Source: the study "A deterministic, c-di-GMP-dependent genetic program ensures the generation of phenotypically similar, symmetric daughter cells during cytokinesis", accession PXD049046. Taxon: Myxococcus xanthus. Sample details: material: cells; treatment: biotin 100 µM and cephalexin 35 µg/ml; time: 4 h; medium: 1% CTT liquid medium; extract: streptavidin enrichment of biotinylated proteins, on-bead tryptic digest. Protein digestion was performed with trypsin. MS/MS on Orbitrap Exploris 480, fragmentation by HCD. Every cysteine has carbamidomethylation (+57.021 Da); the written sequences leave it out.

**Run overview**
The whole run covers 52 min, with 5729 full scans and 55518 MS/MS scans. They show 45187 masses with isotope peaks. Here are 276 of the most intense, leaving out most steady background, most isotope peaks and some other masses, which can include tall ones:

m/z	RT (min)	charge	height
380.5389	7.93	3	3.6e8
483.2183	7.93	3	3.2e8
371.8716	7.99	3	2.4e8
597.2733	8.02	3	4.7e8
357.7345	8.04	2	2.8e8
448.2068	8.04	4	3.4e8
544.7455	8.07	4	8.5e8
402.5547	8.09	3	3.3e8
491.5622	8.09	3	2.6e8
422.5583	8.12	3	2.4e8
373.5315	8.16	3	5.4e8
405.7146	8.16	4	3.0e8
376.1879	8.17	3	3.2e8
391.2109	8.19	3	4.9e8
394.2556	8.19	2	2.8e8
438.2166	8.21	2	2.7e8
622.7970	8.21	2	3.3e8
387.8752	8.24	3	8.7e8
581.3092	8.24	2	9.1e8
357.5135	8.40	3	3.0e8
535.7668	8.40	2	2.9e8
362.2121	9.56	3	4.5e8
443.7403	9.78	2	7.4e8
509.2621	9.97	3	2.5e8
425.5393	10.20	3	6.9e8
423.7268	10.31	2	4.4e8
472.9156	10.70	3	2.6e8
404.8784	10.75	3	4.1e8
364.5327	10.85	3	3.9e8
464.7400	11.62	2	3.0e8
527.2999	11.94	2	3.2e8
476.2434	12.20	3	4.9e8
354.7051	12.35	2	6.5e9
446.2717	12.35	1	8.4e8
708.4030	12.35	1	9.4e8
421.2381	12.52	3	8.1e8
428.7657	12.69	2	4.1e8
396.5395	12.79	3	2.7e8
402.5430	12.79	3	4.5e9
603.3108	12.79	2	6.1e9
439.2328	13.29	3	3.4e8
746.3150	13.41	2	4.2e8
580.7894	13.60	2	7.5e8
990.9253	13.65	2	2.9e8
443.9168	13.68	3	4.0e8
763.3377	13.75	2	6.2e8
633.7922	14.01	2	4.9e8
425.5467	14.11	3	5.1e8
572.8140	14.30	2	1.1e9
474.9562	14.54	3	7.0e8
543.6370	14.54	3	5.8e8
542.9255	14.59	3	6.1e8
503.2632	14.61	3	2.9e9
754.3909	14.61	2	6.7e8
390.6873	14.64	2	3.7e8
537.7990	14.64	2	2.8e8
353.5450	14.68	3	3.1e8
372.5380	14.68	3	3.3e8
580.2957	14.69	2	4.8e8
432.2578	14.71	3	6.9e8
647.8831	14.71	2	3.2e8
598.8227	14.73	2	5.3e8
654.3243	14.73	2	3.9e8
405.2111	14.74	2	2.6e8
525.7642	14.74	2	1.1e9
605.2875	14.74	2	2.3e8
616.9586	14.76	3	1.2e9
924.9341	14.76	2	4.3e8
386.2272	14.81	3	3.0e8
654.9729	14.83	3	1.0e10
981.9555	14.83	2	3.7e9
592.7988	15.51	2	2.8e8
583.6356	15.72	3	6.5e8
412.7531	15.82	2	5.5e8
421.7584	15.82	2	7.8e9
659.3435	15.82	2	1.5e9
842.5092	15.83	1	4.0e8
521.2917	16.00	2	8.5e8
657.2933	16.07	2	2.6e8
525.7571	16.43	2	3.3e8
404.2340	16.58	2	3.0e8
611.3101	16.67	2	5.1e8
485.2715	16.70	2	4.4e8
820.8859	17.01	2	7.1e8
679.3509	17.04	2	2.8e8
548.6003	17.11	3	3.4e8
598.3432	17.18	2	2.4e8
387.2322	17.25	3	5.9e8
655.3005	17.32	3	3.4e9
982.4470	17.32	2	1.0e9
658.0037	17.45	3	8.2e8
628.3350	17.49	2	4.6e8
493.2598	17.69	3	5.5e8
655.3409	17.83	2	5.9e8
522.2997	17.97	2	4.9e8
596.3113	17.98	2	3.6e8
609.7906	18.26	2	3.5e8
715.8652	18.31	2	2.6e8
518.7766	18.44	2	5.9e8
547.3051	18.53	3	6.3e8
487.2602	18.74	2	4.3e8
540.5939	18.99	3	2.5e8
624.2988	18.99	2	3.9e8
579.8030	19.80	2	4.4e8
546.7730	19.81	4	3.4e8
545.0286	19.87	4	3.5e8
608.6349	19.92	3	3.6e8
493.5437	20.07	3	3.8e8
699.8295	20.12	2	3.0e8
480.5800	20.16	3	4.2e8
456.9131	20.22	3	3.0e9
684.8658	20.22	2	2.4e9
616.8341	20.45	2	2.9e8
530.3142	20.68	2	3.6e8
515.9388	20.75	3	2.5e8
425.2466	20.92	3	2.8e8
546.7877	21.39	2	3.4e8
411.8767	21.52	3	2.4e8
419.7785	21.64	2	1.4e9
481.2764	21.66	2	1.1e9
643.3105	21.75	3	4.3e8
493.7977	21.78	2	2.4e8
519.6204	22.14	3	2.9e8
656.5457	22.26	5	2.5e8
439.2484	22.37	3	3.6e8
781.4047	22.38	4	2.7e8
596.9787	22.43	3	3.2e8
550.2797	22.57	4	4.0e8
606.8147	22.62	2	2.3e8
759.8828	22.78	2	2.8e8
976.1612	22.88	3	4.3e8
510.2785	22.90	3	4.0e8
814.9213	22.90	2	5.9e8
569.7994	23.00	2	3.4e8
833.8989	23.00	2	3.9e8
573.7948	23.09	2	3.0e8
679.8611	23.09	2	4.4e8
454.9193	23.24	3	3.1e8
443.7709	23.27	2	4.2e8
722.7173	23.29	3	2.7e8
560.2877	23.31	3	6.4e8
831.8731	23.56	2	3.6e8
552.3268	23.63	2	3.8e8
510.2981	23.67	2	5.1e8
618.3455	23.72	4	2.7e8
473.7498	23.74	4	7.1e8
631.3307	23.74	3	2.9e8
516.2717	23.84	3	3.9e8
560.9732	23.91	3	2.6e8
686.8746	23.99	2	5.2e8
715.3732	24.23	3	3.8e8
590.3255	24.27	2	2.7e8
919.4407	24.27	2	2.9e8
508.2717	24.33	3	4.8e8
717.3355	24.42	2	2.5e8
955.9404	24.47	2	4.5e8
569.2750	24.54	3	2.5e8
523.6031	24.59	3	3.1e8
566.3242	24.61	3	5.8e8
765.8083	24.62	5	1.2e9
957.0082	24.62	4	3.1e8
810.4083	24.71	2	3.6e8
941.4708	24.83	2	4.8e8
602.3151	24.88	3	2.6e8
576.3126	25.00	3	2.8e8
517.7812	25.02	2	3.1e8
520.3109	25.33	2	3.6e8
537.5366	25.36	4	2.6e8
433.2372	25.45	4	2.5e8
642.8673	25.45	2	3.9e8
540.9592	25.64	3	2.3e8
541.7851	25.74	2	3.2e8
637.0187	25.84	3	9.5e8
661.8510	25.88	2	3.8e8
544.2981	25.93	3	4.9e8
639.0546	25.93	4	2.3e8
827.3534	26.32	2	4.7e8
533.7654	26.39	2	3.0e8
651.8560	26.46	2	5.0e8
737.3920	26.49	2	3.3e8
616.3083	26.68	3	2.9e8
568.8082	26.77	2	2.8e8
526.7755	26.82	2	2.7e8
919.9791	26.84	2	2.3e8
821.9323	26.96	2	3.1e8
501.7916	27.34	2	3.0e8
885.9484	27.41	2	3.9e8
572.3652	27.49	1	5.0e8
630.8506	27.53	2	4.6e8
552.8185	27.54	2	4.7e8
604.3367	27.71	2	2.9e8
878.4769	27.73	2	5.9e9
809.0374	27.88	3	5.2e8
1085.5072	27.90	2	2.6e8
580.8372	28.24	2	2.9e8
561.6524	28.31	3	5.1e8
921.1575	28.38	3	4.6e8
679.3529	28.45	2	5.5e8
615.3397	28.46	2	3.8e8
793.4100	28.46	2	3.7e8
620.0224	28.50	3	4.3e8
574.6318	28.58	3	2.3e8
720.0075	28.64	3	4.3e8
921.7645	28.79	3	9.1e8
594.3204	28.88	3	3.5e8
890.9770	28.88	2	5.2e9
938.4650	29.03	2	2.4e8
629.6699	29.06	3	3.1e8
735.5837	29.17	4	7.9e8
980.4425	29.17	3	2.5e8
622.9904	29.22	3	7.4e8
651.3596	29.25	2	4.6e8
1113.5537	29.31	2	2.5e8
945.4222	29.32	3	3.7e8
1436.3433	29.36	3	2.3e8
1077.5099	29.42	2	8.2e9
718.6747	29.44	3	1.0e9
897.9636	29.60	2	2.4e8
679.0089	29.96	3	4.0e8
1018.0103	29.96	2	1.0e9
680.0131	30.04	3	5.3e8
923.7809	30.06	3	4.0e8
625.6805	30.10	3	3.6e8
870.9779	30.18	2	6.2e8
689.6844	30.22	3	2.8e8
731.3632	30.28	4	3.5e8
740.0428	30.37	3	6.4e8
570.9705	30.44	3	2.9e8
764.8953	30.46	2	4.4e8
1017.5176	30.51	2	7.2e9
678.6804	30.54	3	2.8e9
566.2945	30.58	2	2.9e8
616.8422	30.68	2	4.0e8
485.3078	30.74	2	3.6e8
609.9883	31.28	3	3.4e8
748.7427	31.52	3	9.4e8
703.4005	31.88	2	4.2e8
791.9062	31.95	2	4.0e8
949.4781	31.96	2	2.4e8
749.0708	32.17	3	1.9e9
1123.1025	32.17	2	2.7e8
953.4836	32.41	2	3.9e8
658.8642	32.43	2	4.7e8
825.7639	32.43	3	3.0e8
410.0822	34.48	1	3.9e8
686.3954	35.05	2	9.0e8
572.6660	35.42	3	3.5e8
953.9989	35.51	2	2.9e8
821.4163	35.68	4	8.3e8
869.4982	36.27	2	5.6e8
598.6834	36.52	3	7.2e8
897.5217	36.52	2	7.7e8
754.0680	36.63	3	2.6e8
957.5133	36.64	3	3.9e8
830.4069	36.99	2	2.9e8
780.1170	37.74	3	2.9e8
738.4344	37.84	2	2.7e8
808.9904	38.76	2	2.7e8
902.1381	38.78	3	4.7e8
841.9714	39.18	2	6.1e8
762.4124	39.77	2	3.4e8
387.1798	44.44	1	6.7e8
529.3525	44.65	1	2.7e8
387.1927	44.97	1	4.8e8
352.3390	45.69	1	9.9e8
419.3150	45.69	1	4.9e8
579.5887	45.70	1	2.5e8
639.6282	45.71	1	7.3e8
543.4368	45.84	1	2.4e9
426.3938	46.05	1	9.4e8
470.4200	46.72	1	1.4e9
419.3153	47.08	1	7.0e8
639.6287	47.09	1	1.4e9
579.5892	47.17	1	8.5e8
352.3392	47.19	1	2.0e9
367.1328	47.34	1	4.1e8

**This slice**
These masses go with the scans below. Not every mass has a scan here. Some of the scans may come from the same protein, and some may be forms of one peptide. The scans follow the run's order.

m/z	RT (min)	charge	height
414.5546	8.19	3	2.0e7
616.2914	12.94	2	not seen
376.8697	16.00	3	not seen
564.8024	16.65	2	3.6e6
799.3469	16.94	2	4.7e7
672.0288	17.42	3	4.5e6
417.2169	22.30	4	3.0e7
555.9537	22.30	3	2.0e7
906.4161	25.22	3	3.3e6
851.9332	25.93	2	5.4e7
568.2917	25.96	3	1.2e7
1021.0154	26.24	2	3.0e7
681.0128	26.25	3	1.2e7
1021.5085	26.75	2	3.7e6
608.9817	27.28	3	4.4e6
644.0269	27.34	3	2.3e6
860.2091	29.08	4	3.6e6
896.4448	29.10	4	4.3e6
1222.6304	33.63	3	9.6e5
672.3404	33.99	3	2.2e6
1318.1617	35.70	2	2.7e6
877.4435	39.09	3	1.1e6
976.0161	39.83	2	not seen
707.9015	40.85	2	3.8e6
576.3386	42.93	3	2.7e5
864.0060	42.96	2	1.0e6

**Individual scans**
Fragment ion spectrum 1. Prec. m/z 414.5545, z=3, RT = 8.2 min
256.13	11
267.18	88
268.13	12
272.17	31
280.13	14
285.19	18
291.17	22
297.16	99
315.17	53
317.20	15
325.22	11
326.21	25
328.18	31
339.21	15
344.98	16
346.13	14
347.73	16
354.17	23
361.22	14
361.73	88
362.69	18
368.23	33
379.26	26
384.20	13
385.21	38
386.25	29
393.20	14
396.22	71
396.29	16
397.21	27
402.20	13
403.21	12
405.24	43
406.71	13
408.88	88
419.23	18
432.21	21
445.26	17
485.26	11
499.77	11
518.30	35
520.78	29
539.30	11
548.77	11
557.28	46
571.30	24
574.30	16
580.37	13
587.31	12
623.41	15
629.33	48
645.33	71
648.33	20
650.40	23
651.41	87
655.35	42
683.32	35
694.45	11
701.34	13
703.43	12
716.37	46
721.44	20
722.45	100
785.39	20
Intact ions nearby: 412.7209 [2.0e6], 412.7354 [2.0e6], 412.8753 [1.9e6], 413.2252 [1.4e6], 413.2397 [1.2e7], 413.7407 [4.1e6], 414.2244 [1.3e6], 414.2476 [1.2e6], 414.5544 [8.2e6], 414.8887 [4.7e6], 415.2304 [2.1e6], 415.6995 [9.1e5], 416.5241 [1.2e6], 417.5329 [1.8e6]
Peaks accounted for: 291.17: y3+; 328.18: y6++; 354.17: b6-NH3++; 362.69: b6++; 402.20: y4-NH3+; 403.21: b7-H2O++; 408.88: precursor-NH3+++; 419.23: y4+; 499.77: y9++; 518.30: y5+; 548.77: y10-NH3++; 557.28: y10++; 587.31: b5+; 655.35: y6+
Proposed sequence: KDETIHVQSGK
Confidence: 99%

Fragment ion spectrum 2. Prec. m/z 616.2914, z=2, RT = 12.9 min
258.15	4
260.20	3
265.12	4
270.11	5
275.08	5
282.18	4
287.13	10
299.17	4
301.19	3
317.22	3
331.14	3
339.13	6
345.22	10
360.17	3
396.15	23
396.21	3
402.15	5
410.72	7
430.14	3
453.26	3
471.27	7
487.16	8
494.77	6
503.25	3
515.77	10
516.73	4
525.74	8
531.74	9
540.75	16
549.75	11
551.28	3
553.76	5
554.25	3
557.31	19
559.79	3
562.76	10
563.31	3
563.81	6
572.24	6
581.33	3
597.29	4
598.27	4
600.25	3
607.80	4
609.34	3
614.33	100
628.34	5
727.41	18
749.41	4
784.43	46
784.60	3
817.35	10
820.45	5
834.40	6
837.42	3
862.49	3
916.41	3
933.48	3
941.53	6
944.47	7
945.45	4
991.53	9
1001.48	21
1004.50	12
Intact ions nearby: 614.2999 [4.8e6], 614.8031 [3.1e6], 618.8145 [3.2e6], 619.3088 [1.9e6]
Peaks accounted for: 270.11: b3-H2O+; 275.08: GCG internal; 331.14: CGI internal; 345.22: y3+; 430.14: b4-H2O+; 487.16: b5-H2O+; 557.31: y5+; 597.29: y6-NH3+; 600.25: b6-H2O+; 614.33: y6+; 727.41: y7+; 784.43: y8+; 944.47: y9+; 1001.48: y10+
Proposed sequence: ETGCGIGPDVAR
Confidence: 99%

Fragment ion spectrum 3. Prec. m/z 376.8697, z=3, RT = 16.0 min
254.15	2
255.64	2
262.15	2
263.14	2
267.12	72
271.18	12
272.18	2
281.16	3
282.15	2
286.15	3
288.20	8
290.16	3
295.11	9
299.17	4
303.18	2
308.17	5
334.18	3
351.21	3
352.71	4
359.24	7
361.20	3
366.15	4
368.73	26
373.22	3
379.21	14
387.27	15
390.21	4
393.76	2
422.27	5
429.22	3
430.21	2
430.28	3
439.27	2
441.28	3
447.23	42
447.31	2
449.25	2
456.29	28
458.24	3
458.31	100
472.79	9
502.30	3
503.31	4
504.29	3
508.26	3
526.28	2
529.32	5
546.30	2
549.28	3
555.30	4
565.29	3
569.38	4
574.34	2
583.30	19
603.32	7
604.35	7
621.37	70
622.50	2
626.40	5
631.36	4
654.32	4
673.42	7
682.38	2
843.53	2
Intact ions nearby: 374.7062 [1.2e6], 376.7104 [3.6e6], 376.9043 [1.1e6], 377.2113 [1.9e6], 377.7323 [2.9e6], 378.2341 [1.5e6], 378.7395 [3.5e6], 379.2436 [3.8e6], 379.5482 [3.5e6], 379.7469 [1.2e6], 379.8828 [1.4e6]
Peaks accounted for: 286.15: y2-NH3+; 290.16: b3-H2O+; 303.18: y2+; 308.17: b3+; 361.20: b4-H2O+; 379.21: b4+; 390.21: y3+; 429.22: y4-H2O+; 430.21: y4-NH3+; 447.23: y4+; 508.26: b5-H2O+; 526.28: b5+; 546.30: y5+; 555.30: a6+; 565.29: b6-H2O+; 583.30: b6+; 603.32: y6+
Proposed sequence: HGLAFGVGSQR
Confidence: 99%

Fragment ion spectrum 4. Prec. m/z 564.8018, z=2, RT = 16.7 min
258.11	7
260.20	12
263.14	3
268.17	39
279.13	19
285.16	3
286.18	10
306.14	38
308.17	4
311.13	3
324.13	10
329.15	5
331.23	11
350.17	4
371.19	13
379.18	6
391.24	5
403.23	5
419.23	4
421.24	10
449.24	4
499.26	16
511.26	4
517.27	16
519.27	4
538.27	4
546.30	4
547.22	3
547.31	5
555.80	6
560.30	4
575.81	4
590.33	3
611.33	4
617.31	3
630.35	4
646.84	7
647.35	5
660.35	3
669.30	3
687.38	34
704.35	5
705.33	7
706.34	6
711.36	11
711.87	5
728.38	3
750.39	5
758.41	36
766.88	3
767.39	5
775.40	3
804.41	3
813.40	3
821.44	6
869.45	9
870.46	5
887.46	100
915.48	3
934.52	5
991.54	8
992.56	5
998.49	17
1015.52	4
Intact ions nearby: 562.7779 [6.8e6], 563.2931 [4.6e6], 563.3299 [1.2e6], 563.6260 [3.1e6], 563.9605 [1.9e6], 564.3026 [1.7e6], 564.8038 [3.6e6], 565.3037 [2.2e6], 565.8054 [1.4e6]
Peaks accounted for: 308.17: b3+; 546.30: y5+; 555.80: precursor-H2O++; 750.39: y7+; 804.41: y8-NH3+; 821.44: y8+; 934.52: y9+; 991.54: y10+
Proposed sequence: HGLAFGVGSQR
Confidence: 90%

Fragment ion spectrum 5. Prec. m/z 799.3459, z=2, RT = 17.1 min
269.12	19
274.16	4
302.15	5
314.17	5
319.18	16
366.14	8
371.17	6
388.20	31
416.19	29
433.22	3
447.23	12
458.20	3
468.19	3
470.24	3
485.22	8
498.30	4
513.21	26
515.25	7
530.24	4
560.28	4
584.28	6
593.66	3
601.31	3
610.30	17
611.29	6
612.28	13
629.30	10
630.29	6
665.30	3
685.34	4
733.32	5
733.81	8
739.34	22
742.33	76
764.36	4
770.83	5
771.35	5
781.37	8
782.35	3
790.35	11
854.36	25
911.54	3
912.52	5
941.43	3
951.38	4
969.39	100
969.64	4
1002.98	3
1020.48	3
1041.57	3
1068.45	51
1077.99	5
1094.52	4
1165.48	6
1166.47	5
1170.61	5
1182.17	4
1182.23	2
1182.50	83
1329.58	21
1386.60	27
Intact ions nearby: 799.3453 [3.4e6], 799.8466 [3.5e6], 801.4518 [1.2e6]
Peaks accounted for: 269.12: b4+; 302.15: y3-NH3+; 319.18: y3+; 388.20: a5+; 416.19: b5+; 447.23: y4+; 513.21: b6-NH3+; 530.24: b6+; 601.31: a7+; 610.30: y5+; 611.29: b7-H2O+; 612.28: b7-NH3+; 629.30: b7+; 630.29: PGFNVD internal; 665.30: y11++; 733.32: y13-H2O++; 733.81: y13-NH3++; 739.34: y6+; 742.33: y13++; 770.83: y14++; 790.35: precursor-H2O++; 854.36: y7+; 951.38: y8-H2O+; 969.39: y8+; 1068.45: y9+; 1165.48: y10-NH3+; 1182.50: y10+; 1329.58: y11+; 1386.60: y12+
Proposed sequence: GGPGFNVDDEYQSGR
Confidence: 99%

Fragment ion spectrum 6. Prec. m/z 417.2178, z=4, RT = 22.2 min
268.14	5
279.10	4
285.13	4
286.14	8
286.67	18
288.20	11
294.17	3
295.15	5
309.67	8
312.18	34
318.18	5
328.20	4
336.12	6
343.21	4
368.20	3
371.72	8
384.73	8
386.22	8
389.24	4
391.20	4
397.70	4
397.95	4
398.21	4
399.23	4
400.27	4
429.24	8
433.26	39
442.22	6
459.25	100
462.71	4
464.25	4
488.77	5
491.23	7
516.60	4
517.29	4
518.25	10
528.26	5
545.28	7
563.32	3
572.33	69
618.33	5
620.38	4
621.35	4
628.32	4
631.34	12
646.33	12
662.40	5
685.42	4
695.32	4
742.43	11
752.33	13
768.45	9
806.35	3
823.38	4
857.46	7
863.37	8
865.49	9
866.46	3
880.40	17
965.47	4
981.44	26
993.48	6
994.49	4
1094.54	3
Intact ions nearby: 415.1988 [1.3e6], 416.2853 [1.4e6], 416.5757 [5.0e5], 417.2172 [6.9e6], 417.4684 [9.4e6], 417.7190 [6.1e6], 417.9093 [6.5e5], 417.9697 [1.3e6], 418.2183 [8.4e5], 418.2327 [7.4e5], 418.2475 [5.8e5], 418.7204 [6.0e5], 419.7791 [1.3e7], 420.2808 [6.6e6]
Peaks accounted for: 279.10: YD internal; 285.13: FH internal; 286.14: DGI internal; 286.67: y4++; 295.15: y2-NH3+; 312.18: y2+; 336.12: YDG internal; 343.21: y5++; 368.20: b3-H2O+; 371.72: y6++; 386.22: b3+; 399.23: DGII internal; 429.24: y7++; 442.22: y3-NH3+; 459.25: y3+; 462.71: b7++; 491.23: b8++; 572.33: y4+; 618.33: a5+; 628.32: b5-H2O+; 646.33: b5+; 685.42: y5+; 742.43: y6+; 857.46: y7+; 981.44: b8+; 1094.54: b9+
Proposed sequence: TQRPYYDGIIFHR
Confidence: 99%

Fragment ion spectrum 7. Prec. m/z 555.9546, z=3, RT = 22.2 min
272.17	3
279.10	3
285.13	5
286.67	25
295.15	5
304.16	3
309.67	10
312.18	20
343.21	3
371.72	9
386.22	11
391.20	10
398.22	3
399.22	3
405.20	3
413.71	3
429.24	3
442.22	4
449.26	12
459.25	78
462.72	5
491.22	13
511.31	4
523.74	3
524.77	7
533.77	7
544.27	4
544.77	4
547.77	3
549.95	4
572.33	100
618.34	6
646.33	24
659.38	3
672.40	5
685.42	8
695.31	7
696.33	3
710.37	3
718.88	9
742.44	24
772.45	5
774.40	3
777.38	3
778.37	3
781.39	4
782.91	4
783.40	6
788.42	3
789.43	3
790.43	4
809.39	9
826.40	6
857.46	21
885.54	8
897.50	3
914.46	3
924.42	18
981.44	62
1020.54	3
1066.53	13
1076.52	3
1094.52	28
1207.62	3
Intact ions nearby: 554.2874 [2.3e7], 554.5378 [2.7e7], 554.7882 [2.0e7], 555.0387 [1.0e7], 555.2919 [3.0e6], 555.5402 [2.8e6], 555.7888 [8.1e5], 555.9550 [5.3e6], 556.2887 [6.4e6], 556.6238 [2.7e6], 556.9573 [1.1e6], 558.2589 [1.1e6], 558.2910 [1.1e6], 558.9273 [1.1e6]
Same neutral mass as scan 6, at another charge and at about the same time. Shared peaks include that scan's y4+, y4++, y5+, y5++, y6+, y6++, y7+ and y7++.
Peaks accounted for: 279.10: YD internal; 285.13: FH internal; 286.67: y4++; 295.15: y2-NH3+; 312.18: y2+; 343.21: y5++; 371.72: y6++; 386.22: b3+; 398.22: IFH internal; 405.20: b6++; 429.24: y7++; 442.22: y3-NH3+; 459.25: y3+; 462.72: b7++; 491.22: b8++; 549.95: precursor-H2O+++; 572.33: y4+; 618.34: a5+; 646.33: b5+; 685.42: y5+; 710.37: y11-NH3++; 718.88: y11++; 742.44: y6+; 782.91: y12++; 783.40: y12++ M+1; 809.39: b6+; 857.46: y7+; 924.42: b7+; 981.44: b8+; 1020.54: y8+; 1066.53: a9+; 1076.52: b9-H2O+; 1094.52: b9+; 1207.62: b10+
Proposed sequence: TQRPYYDGIIFHR
Confidence: 99%

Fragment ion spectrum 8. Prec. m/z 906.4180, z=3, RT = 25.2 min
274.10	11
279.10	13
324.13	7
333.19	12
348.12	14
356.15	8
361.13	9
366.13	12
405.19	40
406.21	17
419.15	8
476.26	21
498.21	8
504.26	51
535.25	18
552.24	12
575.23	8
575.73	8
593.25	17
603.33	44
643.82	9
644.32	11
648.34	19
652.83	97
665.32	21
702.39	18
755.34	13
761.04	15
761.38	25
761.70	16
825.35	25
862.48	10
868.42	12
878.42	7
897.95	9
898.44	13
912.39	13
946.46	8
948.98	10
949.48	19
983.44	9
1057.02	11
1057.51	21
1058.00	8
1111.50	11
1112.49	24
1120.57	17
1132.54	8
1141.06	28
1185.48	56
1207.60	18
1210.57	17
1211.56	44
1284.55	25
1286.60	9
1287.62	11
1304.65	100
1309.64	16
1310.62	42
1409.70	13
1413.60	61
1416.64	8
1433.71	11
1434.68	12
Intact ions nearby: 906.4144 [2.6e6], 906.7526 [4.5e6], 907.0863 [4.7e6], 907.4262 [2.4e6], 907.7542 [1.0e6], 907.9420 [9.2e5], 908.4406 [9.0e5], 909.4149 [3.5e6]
Peaks accounted for: 274.10: TGD internal; 324.13: b3+; 356.15: PSGN internal; 361.13: STGD internal; 406.21: y3+; 498.21: b9-H2O++; 535.25: y4+; 552.24: b5+; 593.25: b11++; 643.82: y12-H2O++; 644.32: y12-NH3++; 648.34: y5+; 652.83: y12++; 665.32: b6+; 825.35: b7+; 862.48: y7+; 912.39: b8+; 1120.57: y10+; 1185.48: b11+; 1207.60: y11+; 1284.55: b12+; 1287.62: y12-NH3+; 1304.65: y12+; 1413.60: b13+; 1433.71: y13+
Proposed sequence: DAHLDLCSTGDVEPSGNSTLLECVK
Confidence: 99%

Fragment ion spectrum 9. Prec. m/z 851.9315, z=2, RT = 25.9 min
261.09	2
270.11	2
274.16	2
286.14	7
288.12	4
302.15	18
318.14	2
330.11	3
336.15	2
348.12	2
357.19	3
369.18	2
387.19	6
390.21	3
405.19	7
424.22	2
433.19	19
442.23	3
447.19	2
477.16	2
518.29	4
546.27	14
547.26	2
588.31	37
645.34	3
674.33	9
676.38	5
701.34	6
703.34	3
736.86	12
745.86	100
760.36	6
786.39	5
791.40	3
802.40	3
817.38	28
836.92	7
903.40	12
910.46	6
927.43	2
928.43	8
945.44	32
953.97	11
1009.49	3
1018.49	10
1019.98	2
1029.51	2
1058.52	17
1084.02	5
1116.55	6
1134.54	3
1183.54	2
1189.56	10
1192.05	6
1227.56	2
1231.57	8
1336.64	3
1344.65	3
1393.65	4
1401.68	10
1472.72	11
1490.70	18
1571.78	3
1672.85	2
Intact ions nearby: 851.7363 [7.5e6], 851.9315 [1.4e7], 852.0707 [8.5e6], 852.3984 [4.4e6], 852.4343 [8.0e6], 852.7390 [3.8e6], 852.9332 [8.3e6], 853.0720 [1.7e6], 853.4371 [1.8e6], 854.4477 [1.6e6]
Peaks accounted for: 270.11: GDP internal; 302.15: PGF internal; 390.21: y4+; 433.19: PGFM internal; 546.27: PGFMI internal; 588.31: y6+; 645.34: b6+; 674.33: PGFMIQ internal; 703.34: y7+; 745.86: y15++; 760.36: y8+; 802.40: y16++; 817.38: y9+; 927.43: y10-H2O+; 945.44: y10+; 1058.52: y11+; 1189.56: y12+; 1336.64: y13+; 1393.65: y14+; 1490.70: y15+
Proposed sequence: VIPGFMIQGGDPTGTGR
Confidence: 99%
Probable co-eluting peptide: VADTMESFTVAGIDSTHDEMLRK (3+), giving 286.14: b3+; 387.19: b4+; 676.38: y5+; 791.40: y6+; 1029.51: y8+; 1116.55: y9+; 1231.57: y10+; 1344.65: y11+; 1401.68: y12+; 1472.72: y13+; 1571.78: y14+

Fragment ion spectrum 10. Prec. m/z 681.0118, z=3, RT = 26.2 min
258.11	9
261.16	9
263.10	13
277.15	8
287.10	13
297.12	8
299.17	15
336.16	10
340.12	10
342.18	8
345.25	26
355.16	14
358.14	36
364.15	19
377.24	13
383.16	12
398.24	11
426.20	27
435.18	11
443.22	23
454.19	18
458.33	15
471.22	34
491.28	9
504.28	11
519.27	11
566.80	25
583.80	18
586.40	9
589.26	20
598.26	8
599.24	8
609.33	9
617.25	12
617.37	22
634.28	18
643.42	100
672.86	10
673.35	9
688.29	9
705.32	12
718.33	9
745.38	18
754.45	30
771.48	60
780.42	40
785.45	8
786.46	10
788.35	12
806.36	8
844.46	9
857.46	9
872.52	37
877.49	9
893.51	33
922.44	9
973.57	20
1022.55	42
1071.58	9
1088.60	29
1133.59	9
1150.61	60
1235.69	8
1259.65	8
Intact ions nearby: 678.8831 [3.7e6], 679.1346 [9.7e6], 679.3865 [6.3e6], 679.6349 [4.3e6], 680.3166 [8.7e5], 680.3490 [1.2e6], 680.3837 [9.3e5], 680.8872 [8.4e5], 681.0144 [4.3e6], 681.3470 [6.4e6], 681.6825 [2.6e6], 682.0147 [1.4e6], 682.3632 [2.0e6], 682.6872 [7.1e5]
Peaks accounted for: 263.10: FD internal; 277.15: LY internal; 287.10: GND internal; 299.17: GQI internal; 336.16: YAT internal; 340.12: b4-H2O+; 345.25: y3+; 358.14: b4+; 364.15: TFD internal; 398.24: GQIV internal; 443.22: a5+; 454.19: b5-NH3+; 458.33: y4+; 471.22: b5+; 586.40: y5+; 609.33: y11-H2O++; 617.25: b6-NH3+; 634.28: b6+; 643.42: y6+; 688.29: b7-NH3+; 705.32: b7+; 754.45: y7-NH3+; 771.48: y7+; 788.35: b8-H2O+; 806.36: b8+; 872.52: y8+; 973.57: y9+; 1071.58: y10-NH3+; 1088.60: y10+; 1235.69: y11+
Proposed sequence: AGNDLYATFDTTQGQIVVK
Confidence: 99%

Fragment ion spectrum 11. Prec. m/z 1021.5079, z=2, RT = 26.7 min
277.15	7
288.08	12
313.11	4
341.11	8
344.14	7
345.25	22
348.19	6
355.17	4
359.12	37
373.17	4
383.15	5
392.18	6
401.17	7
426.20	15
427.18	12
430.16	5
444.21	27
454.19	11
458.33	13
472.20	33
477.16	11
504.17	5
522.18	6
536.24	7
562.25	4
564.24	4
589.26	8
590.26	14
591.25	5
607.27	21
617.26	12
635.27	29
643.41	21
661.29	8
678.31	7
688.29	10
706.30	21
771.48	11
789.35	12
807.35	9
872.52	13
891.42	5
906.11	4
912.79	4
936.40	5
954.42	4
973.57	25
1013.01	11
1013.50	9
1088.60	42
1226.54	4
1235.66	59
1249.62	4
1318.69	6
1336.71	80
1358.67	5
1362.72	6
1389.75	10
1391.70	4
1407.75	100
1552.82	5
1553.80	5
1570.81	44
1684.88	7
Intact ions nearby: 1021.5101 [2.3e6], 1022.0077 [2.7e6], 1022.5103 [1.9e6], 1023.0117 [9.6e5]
Relative to scan 10, this peptide measures about 0.99 Da heavier. Recurring here: scan 10's y3+, y4+, y6+, y7+, y8+, y9+, y10+ and y11+. Moved by the same mass: scan 10's b4+ to 359.12, b5+ to 472.20, b6+ to 635.27, b7+ to 706.30, b8+ to 807.35.
Peaks accounted for: 277.15: LY internal; 288.08: GN(deam)D internal; 341.11: b4-H2O+; 344.14: N(deam)DL internal; 345.25: y3+; 348.19: LYA internal; 359.12: b4+; 392.18: DLY internal; 401.17: GN(deam)DL internal; 444.21: a5+; 454.19: b5-H2O+; 458.33: y4+; 472.20: b5+; 607.27: a6+; 617.26: b6-H2O+; 635.27: b6+; 643.41: y6+; 678.31: a7+; 688.29: b7-H2O+; 706.30: b7+; 771.48: y7+; 789.35: b8-H2O+; 807.35: b8+; 872.52: y8+; 954.42: b9+; 973.57: y9+; 1088.60: y10+; 1235.66: y11+; 1318.69: y12-H2O+; 1336.71: y12+; 1389.75: y13-H2O+; 1407.75: y13+; 1553.80: y14-NH3+; 1570.81: y14+
Proposed sequence: AGN(deam)DLYATFDTTQGQIVVK
Confidence: 95%

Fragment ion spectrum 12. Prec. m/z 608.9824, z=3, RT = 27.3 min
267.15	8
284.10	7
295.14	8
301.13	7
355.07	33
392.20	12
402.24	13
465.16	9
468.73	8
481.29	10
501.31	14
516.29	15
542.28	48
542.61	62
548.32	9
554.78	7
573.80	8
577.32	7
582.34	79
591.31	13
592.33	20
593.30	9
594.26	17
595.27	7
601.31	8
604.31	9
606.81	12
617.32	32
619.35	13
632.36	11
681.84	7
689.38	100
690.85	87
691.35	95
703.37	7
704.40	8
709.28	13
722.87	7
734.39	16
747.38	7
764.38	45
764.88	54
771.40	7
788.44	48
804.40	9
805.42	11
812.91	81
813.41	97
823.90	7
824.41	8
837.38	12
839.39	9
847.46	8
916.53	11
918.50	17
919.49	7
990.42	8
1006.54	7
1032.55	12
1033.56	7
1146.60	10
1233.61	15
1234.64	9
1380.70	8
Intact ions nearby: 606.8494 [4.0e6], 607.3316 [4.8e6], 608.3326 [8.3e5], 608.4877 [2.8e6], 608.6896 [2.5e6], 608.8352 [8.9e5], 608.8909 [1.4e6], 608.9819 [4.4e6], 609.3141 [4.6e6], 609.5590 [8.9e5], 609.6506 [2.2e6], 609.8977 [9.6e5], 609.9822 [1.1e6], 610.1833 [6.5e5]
Peaks accounted for: 392.20: PFF internal; 402.24: y3+; 465.16: FSDD internal; 501.31: y4+; 516.29: y9++; 542.28: y14+++; 542.61: y14+++ M+1; 573.80: y10++; 594.26: PFFSD internal; 617.32: y11++; 632.36: y5+; 681.84: y12-H2O++; 689.38: y6+; 690.85: y12++; 691.35: y12++ M+1; 709.28: PFFSDD internal; 764.38: y13++; 764.88: y13++ M+1; 788.44: y7+; 804.40: y14-NH3++; 812.91: y14++; 813.41: y14++ M+1; 1146.60: y10+; 1380.70: y12+
Proposed sequence: TVPFFSDDKVGMVQVR
Confidence: 99%

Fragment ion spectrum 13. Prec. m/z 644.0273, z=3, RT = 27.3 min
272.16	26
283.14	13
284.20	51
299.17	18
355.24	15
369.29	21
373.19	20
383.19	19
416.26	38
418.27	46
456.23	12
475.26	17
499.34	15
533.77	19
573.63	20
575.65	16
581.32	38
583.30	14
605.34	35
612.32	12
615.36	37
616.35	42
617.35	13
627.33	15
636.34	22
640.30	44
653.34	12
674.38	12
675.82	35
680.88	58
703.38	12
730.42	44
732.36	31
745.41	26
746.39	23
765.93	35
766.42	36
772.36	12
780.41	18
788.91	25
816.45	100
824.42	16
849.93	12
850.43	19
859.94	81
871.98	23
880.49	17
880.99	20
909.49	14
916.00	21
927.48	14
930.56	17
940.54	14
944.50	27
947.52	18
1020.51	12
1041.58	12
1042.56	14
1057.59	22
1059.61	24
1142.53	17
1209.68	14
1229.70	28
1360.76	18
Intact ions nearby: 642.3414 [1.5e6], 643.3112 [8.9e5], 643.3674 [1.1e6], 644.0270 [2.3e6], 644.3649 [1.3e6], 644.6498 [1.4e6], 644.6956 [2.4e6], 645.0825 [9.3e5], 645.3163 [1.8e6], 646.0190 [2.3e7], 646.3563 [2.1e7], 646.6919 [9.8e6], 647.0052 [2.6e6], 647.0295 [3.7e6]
Peaks accounted for: 272.16: TAV internal; 299.17: b3+; 383.19: b4-NH3+; 418.27: y4+; 615.36: y12++; 680.88: y13++; 730.42: y14++; 765.93: y15++; 816.45: y16++; 871.98: y17-NH3++; 880.49: y17++; 880.99: y17++ M+1; 916.00: y18++; 930.56: y9+; 1041.58: y10-H2O+; 1059.61: y10+; 1229.70: y12+; 1360.76: y13+
Proposed sequence: VAQTAVMGIEIGKDVTLGK
Confidence: 99%

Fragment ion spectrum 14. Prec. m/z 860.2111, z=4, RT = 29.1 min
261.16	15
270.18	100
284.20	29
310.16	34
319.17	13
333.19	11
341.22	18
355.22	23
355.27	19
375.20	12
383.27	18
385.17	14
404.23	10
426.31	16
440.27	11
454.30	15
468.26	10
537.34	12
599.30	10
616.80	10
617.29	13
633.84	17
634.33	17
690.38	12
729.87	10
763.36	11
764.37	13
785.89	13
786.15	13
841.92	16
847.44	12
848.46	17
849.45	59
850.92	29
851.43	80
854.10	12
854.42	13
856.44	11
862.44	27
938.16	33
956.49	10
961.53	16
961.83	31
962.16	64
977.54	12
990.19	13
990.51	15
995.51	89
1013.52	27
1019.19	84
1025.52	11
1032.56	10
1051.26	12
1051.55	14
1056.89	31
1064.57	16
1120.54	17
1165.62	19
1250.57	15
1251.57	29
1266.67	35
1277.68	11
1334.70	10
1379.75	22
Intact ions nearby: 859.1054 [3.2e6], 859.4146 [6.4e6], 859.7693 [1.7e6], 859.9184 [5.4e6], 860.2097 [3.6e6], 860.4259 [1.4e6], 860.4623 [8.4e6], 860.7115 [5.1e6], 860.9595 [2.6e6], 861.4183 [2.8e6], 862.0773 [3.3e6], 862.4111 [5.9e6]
Peaks accounted for: 261.16: y2+; 270.18: b3+; 284.20: GLL internal; 355.27: a4+; 375.20: y3+; 383.27: b4+; 426.31: a5+; 454.30: b5+; 537.34: b6-H2O+; 633.84: y11++; 690.38: y12++; 849.45: y7+; 862.44: y23+++; 938.16: y25+++; 961.83: y26+++; 962.16: y26+++ M+1; 977.54: y8+; 995.51: y27+++; 1019.19: y28+++; 1056.89: y29+++; 1064.57: y9+; 1165.62: y10+; 1266.67: y11+; 1334.70: b26-H2O++; 1379.75: y12+
Proposed sequence: VGLLATANIGRPNTNGSQFFITTSKPTYLNNK
Confidence: 90%

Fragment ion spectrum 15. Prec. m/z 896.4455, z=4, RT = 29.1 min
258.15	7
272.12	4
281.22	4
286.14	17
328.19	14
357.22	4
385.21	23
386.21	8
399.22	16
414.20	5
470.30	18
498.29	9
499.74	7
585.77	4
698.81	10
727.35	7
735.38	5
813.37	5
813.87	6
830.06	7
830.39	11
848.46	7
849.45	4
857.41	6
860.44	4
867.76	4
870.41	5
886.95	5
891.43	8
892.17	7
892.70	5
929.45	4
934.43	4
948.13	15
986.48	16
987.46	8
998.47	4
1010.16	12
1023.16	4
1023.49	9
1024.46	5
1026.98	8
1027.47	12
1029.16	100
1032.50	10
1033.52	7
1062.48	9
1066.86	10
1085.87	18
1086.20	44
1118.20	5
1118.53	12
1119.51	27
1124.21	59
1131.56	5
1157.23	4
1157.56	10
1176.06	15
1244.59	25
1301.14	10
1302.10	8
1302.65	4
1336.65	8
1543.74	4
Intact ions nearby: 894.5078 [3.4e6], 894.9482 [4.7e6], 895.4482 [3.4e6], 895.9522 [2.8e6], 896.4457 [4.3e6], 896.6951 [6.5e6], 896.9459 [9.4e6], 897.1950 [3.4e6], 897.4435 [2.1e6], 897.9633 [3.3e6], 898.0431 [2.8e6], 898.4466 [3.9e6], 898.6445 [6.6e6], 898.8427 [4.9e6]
Peaks accounted for: 272.12: VDG internal; 286.14: DGI internal; 328.19: b3+; 385.21: b4+; 470.30: a5+; 498.29: b5+; 499.74: y8++; 585.77: y10++; 698.81: y12++; 727.35: y6+; 813.37: y14++; 813.87: y14++ M+1; 830.06: y22+++; 849.45: b18-H2O++; 867.76: y23+++; 891.43: y24+++; 934.43: y16++; 948.13: y26+++; 986.48: y27+++; 998.47: y8+; 1010.16: y28+++; 1026.98: y18++; 1027.47: y18++ M+1; 1029.16: y29+++; 1062.48: y19++; 1066.86: y30+++; 1085.87: y31+++; 1086.20: y31+++ M+1; 1119.51: y20++; 1124.21: y32+++; 1157.23: y33+++; 1157.56: y33+++ M+1; 1176.06: y21++; 1244.59: y22++; 1301.14: y23++; 1336.65: y24++
Proposed sequence: LVDGIGADGLALHLNAGQELTQPEGDRDFQGGYR
Confidence: 99%

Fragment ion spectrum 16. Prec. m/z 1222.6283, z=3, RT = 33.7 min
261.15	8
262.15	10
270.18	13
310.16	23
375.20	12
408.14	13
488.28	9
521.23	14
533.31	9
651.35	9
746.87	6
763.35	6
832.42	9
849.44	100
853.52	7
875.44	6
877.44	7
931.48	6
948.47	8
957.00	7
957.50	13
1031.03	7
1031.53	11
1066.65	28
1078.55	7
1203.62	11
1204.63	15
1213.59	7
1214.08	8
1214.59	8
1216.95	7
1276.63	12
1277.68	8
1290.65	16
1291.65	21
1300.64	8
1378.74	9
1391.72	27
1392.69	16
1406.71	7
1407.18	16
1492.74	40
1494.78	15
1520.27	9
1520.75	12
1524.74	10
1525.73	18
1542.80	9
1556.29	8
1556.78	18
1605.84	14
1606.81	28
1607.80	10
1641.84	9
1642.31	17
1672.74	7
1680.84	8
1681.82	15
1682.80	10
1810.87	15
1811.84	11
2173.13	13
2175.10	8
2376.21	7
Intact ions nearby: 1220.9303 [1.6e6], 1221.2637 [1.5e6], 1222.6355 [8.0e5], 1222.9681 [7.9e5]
Peaks accounted for: 261.15: y2+; 270.18: b3+; 375.20: y3+; 488.28: y4+; 651.35: y5+; 746.87: y11++; 832.42: y7-NH3+; 849.44: y7+; 853.52: b9+; 948.47: b19-NH3++; 957.00: b19++; 957.50: b19++ M+1; 1066.65: b11+; 1078.55: b21-NH3++; 1203.62: y8+; 1204.63: y8+ M+1; 1290.65: y9+; 1291.65: y9+ M+1; 1391.72: y10+; 1406.71: y23++; 1492.74: y11+; 1520.27: y25++; 1605.84: y12+; 1641.84: y28++; 2173.13: b21+
Proposed sequence: VGLLATANIGRPNTN(deam)GSQFFITTSK(bio)PTYLNNK picked at isotope +1
Confidence: 35%
Other contenders: something else (65%)

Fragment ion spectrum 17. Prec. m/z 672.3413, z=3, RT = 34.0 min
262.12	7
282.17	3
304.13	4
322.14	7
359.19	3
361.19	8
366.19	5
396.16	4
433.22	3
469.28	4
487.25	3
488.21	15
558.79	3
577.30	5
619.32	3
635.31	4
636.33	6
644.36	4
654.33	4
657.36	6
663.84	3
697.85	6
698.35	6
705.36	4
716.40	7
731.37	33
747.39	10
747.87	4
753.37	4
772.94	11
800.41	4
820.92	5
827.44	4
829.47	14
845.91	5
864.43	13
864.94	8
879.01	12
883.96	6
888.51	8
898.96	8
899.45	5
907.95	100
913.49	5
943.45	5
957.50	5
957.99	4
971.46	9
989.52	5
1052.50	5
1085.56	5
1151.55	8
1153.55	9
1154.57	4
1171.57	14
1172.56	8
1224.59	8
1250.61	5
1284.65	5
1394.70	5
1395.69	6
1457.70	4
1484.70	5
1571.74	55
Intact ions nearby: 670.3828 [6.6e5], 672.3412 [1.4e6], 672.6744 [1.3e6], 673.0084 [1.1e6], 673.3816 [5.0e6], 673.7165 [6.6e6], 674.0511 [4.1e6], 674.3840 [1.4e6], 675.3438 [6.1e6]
Peaks accounted for: 304.13: SSF-H2O internal; 322.14: SSF internal; 359.19: y3+; 366.19: y6++; 487.25: y4+; 488.21: PFQD internal; 697.85: y13++; 731.37: y6+; 747.39: y14++; 820.92: y15++; 827.44: y7-NH3+; 864.43: y16++; 898.96: y17-H2O++; 899.45: y17-NH3++; 907.95: y17++; 957.50: y18++; 1052.50: y9+; 1153.55: y10+; 1171.57: b12+; 1224.59: y11+; 1284.65: b13+; 1394.70: y13+
Proposed sequence: TVSSFVGLATGELPFQDPK with a sodium ion in place of a proton (+21.982 Da); the site is not settled
Confidence: 90%

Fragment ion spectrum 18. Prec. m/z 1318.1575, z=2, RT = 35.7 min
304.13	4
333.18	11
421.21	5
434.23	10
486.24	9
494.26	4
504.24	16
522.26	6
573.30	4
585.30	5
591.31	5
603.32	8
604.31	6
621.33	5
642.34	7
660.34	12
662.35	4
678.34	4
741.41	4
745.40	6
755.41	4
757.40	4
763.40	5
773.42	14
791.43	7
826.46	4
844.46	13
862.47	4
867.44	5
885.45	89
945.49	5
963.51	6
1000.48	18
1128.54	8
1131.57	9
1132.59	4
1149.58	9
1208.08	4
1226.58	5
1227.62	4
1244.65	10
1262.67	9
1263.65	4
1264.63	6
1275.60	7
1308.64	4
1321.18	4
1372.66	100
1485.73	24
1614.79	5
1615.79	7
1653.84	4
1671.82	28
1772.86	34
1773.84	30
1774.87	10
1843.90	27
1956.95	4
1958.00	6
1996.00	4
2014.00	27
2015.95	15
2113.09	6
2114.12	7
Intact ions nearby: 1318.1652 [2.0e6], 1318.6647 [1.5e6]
Peaks accounted for: 333.18: y3+; 421.21: VSSF internal; 434.23: y4+; 494.26: a5+; 504.24: b5-H2O+; 522.26: b5+; 603.32: b6-H2O+; 621.33: b6+; 660.34: b7-H2O+; 678.34: b7+; 773.42: b8-H2O+; 791.43: b8+; 844.46: b9-H2O+; 862.47: b9+; 867.44: y6-H2O+; 885.45: y6+; 945.49: b10-H2O+; 963.51: b10+; 1000.48: y7+; 1128.54: y8+; 1131.57: b12-H2O+; 1149.58: b12+; 1244.65: b13-H2O+; 1262.67: b13+; 1275.60: y9+; 1372.66: y10+; 1485.73: y11+; 1614.79: y12+; 1615.79: y12+ M+1; 1671.82: y13+; 1772.86: y14+; 1843.90: y15+; 1996.00: y17-H2O+; 2014.00: y17+; 2113.09: y18+
Proposed sequence: TVSSFVGLATGELPFQDPK(bio)TGEK picked at isotope +1
Confidence: 90%

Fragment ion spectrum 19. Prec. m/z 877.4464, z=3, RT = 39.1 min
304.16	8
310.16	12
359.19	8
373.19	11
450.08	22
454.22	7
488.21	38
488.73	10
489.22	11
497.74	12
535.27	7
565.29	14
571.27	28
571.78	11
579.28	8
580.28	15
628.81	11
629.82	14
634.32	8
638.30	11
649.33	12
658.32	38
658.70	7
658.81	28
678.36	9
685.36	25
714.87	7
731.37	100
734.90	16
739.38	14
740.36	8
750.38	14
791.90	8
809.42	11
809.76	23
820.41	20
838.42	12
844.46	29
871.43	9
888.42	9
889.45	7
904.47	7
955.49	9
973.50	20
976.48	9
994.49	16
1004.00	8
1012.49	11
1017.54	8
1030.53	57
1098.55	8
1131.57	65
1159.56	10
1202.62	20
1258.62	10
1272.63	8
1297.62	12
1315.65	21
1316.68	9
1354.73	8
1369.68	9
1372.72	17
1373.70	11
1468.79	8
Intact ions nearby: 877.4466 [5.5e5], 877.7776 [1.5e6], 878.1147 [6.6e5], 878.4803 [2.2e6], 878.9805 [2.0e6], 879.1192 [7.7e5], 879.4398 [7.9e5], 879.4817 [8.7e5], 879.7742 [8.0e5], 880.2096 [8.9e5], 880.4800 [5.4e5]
Peaks accounted for: 359.19: y3+; 373.19: PFQ internal; 454.22: b7-H2O++; 488.21: PFQD internal; 497.74: b8-H2O++; 571.27: b9-H2O++; 580.28: b9++; 629.82: b10++; 634.32: y5+; 638.30: b4+; 649.33: b11-H2O++; 658.32: b11++; 678.36: y13-NH3++; 714.87: b12++; 731.37: y6+; 739.38: PK(bio)TVS internal; 750.38: b13++; 791.90: b14-H2O++; 820.41: b6-H2O+; 838.42: b6+; 844.46: y7+; 871.43: precursor-H2O+++; 955.49: y8-H2O+; 973.50: y8+; 1012.49: b8+; 1030.53: y9+; 1131.57: y10+; 1159.56: b9+; 1202.62: y11+; 1258.62: b10+; 1297.62: b11-H2O+; 1315.65: b11+; 1372.72: y13+
Proposed sequence: DAPK(bio)TVSSFVGLATGELPFQDPK
Confidence: 50%
Other contenders: something else (50%)

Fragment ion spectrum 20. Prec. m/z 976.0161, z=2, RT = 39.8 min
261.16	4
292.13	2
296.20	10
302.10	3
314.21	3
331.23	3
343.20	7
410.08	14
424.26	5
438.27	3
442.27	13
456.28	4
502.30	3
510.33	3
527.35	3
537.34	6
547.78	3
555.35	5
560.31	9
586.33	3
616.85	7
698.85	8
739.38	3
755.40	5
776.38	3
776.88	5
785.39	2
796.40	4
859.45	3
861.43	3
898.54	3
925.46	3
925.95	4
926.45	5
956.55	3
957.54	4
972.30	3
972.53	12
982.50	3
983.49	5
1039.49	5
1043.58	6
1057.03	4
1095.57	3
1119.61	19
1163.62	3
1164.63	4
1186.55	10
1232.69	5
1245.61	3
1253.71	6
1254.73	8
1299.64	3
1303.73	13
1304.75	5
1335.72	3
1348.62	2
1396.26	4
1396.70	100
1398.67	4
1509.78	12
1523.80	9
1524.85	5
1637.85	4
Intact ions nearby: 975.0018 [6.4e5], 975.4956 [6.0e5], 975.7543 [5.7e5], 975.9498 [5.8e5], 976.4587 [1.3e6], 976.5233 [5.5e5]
Peaks accounted for: 261.16: IF internal; 296.20: b3-H2O+; 314.21: b3+; 343.20: TIQ internal; 424.26: b4-H2O+; 442.27: b4+; 456.28: TIQL internal; 502.30: y4+; 527.35: a5+; 537.34: b5-H2O+; 555.35: b5+; 698.85: y11++; 755.40: y12++; 796.40: y6+; 925.46: y7+; 1039.49: y8+; 1186.55: y9+; 1299.64: y10+; 1396.70: y11+; 1509.78: y12+; 1637.85: y13+
Proposed sequence: VTIQLPIFNEMYVVER
Confidence: 90%

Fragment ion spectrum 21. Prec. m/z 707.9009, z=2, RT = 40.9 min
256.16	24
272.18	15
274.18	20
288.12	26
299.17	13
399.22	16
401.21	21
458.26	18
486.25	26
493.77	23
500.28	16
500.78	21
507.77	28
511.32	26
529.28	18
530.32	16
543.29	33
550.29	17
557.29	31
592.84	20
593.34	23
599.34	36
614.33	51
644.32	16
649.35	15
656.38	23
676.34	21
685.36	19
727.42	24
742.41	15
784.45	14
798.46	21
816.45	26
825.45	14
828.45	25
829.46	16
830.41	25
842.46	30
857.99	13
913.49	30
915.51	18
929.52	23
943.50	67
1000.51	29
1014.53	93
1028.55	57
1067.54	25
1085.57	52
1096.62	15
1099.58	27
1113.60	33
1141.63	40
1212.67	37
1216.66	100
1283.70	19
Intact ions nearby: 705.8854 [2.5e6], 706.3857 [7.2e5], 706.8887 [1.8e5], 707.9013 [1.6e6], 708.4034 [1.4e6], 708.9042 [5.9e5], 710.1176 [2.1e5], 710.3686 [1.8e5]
Peaks accounted for: 256.16: y3-H2O+; 274.18: y3+; 288.12: TGE internal; 401.21: TGEL internal; 458.26: a5+; 486.25: b5+; 543.29: LKDW internal; 599.34: b6+; 649.35: y12-H2O++; 798.46: y7-H2O+; 816.45: y7+; 825.45: b8-NH3+; 842.46: b8+; 1028.55: b9+; 1141.63: b10+; 1212.67: b11+; 1216.66: y11+; 1283.70: b12+
Proposed sequence: VVTGELKDWLAAL
Confidence: 99%

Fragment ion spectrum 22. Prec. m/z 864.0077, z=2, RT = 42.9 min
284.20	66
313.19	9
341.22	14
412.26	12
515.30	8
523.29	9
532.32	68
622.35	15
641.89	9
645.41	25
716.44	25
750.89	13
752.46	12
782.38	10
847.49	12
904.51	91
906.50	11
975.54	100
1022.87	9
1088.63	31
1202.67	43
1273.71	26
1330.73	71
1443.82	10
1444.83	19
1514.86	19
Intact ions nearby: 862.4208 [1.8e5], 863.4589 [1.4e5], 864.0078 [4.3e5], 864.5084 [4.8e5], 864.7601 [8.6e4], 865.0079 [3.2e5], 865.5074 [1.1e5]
Peaks accounted for: 284.20: b3+; 313.19: ALGA internal; 515.30: y4-NH3+; 532.32: y4+; 622.35: b7-NH3+; 645.41: y5+; 716.44: y6+; 752.46: b8+; 847.49: y7+; 904.51: y8+; 975.54: y9+; 1088.63: y10+; 1202.67: y11+; 1273.71: y12+; 1330.73: y13+; 1443.82: y14+; 1514.86: y15+
Proposed sequence: VLALGANLAGMALPLFR
Confidence: 99%

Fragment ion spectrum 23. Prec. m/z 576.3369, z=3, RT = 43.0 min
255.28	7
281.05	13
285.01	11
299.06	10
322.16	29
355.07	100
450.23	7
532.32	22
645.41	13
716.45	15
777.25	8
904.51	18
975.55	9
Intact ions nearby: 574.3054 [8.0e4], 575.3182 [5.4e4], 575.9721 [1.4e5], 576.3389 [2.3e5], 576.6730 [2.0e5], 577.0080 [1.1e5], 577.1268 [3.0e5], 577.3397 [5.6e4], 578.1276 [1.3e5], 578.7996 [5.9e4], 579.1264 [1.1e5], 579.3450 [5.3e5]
The same neutral mass as scan 22, at another charge and at about the same time. Shared peaks include scan 22's y4+, y5+, y6+, y8+ and y9+.
Peaks accounted for: 532.32: y4+; 645.41: y5+; 716.45: y6+; 904.51: y8+; 975.55: y9+
Proposed sequence: VLALGANLAGMALPLFR
Confidence: 90%

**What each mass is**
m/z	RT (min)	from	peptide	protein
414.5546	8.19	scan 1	KDETIHVQSGK	Cupin (Q84FC5)
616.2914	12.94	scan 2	ETGCGIGPDVAR	fni
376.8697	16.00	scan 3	HGLAFGVGSQR	fni
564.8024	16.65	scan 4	HGLAFGVGSQR	fni
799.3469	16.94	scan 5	GGPGFNVDDEYQSGR	Peptidyl-prolyl cis-trans isomerase (A0A7Y4IIM0)
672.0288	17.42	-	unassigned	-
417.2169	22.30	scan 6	TQRPYYDGIIFHR	Peptidyl-prolyl cis-trans isomerase (A0A7Y4IIM0)
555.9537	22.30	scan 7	TQRPYYDGIIFHR	Peptidyl-prolyl cis-trans isomerase (A0A7Y4IIM0)
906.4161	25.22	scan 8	DAHLDLCSTGDVEPSGNSTLLECVK	fni
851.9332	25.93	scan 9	VIPGFMIQGGDPTGTGR	Peptidyl-prolyl cis-trans isomerase (A0A7Y4IIM0)
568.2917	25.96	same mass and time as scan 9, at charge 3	VIPGFMIQGGDPTGTGR	Peptidyl-prolyl cis-trans isomerase (A0A7Y4IIM0)
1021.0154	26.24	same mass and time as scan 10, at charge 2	AGNDLYATFDTTQGQIVVK	Peptidyl-prolyl cis-trans isomerase (A0A7Y4IIM0)
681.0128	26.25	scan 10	AGNDLYATFDTTQGQIVVK	Peptidyl-prolyl cis-trans isomerase (A0A7Y4IIM0)
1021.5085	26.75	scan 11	AGN(deam)DLYATFDTTQGQIVVK	Peptidyl-prolyl cis-trans isomerase (A0A7Y4IIM0)
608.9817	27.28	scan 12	TVPFFSDDKVGMVQVR	Glycosyl transferase family 2 (A0A4Y6BWG8)
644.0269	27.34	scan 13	VAQTAVMGIEIGKDVTLGK	Serine acetyltransferase (A0AAE6KWC9)
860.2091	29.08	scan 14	VGLLATANIGRPNTNGSQFFITTSKPTYLNNK	Peptidyl-prolyl cis-trans isomerase (A0A7Y4IIM0)
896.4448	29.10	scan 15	LVDGIGADGLALHLNAGQELTQPEGDRDFQGGYR	fni
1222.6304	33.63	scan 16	VGLLATANIGRPNTN(deam)GSQFFITTSK(bio)PTYLNNK picked at isotope +1 (only a guess)	Peptidyl-prolyl cis-trans isomerase (A0A7Y4IIM0), if the peptide is right
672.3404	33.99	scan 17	TVSSFVGLATGELPFQDPK + a sodium ion in place of a proton (+21.982 Da) (site open)	Peptidyl-prolyl cis-trans isomerase (A0A7Y4IIM0)
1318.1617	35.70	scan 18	TVSSFVGLATGELPFQDPK(bio)TGEK picked at isotope +1	Peptidyl-prolyl cis-trans isomerase (A0A7Y4IIM0)
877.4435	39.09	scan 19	DAPK(bio)TVSSFVGLATGELPFQDPK (uncertain)	Peptidyl-prolyl cis-trans isomerase (A0A7Y4IIM0), if the peptide is right
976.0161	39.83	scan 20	VTIQLPIFNEMYVVER	Glycosyl transferase family 2 (A0A4Y6BWG8)
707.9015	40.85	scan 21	VVTGELKDWLAAL	fni
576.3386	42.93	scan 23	VLALGANLAGMALPLFR	fni
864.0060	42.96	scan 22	VLALGANLAGMALPLFR	fni

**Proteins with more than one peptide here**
- Scans 2, 3, 4, 8, 15, 21, 22 and 23: 6 peptides of Isopentenyl-diphosphate delta-isomerase (fni, Q1D2E7). These scans cover residues 11-35, 90-100, 143-176, 193-204, 282-298 and 340-352 of its 352 residues.
- Scans 5, 6, 7, 9, 10, 11, 14, 17 and 18: 7 peptides of Peptidyl-prolyl cis-trans isomerase (HNV28_13045, A0A7Y4IIM0). These scans cover residues 24-42, 51-118 and 123-154 of its 198 residues. Scans 16 and 19 may belong here too.
- Scans 12 and 20: 2 peptides of Glycosyl transferase family 2 (BHS09_28725, A0A4Y6BWG8). These scans cover residues 53-68 and 158-173 of its 507 residues.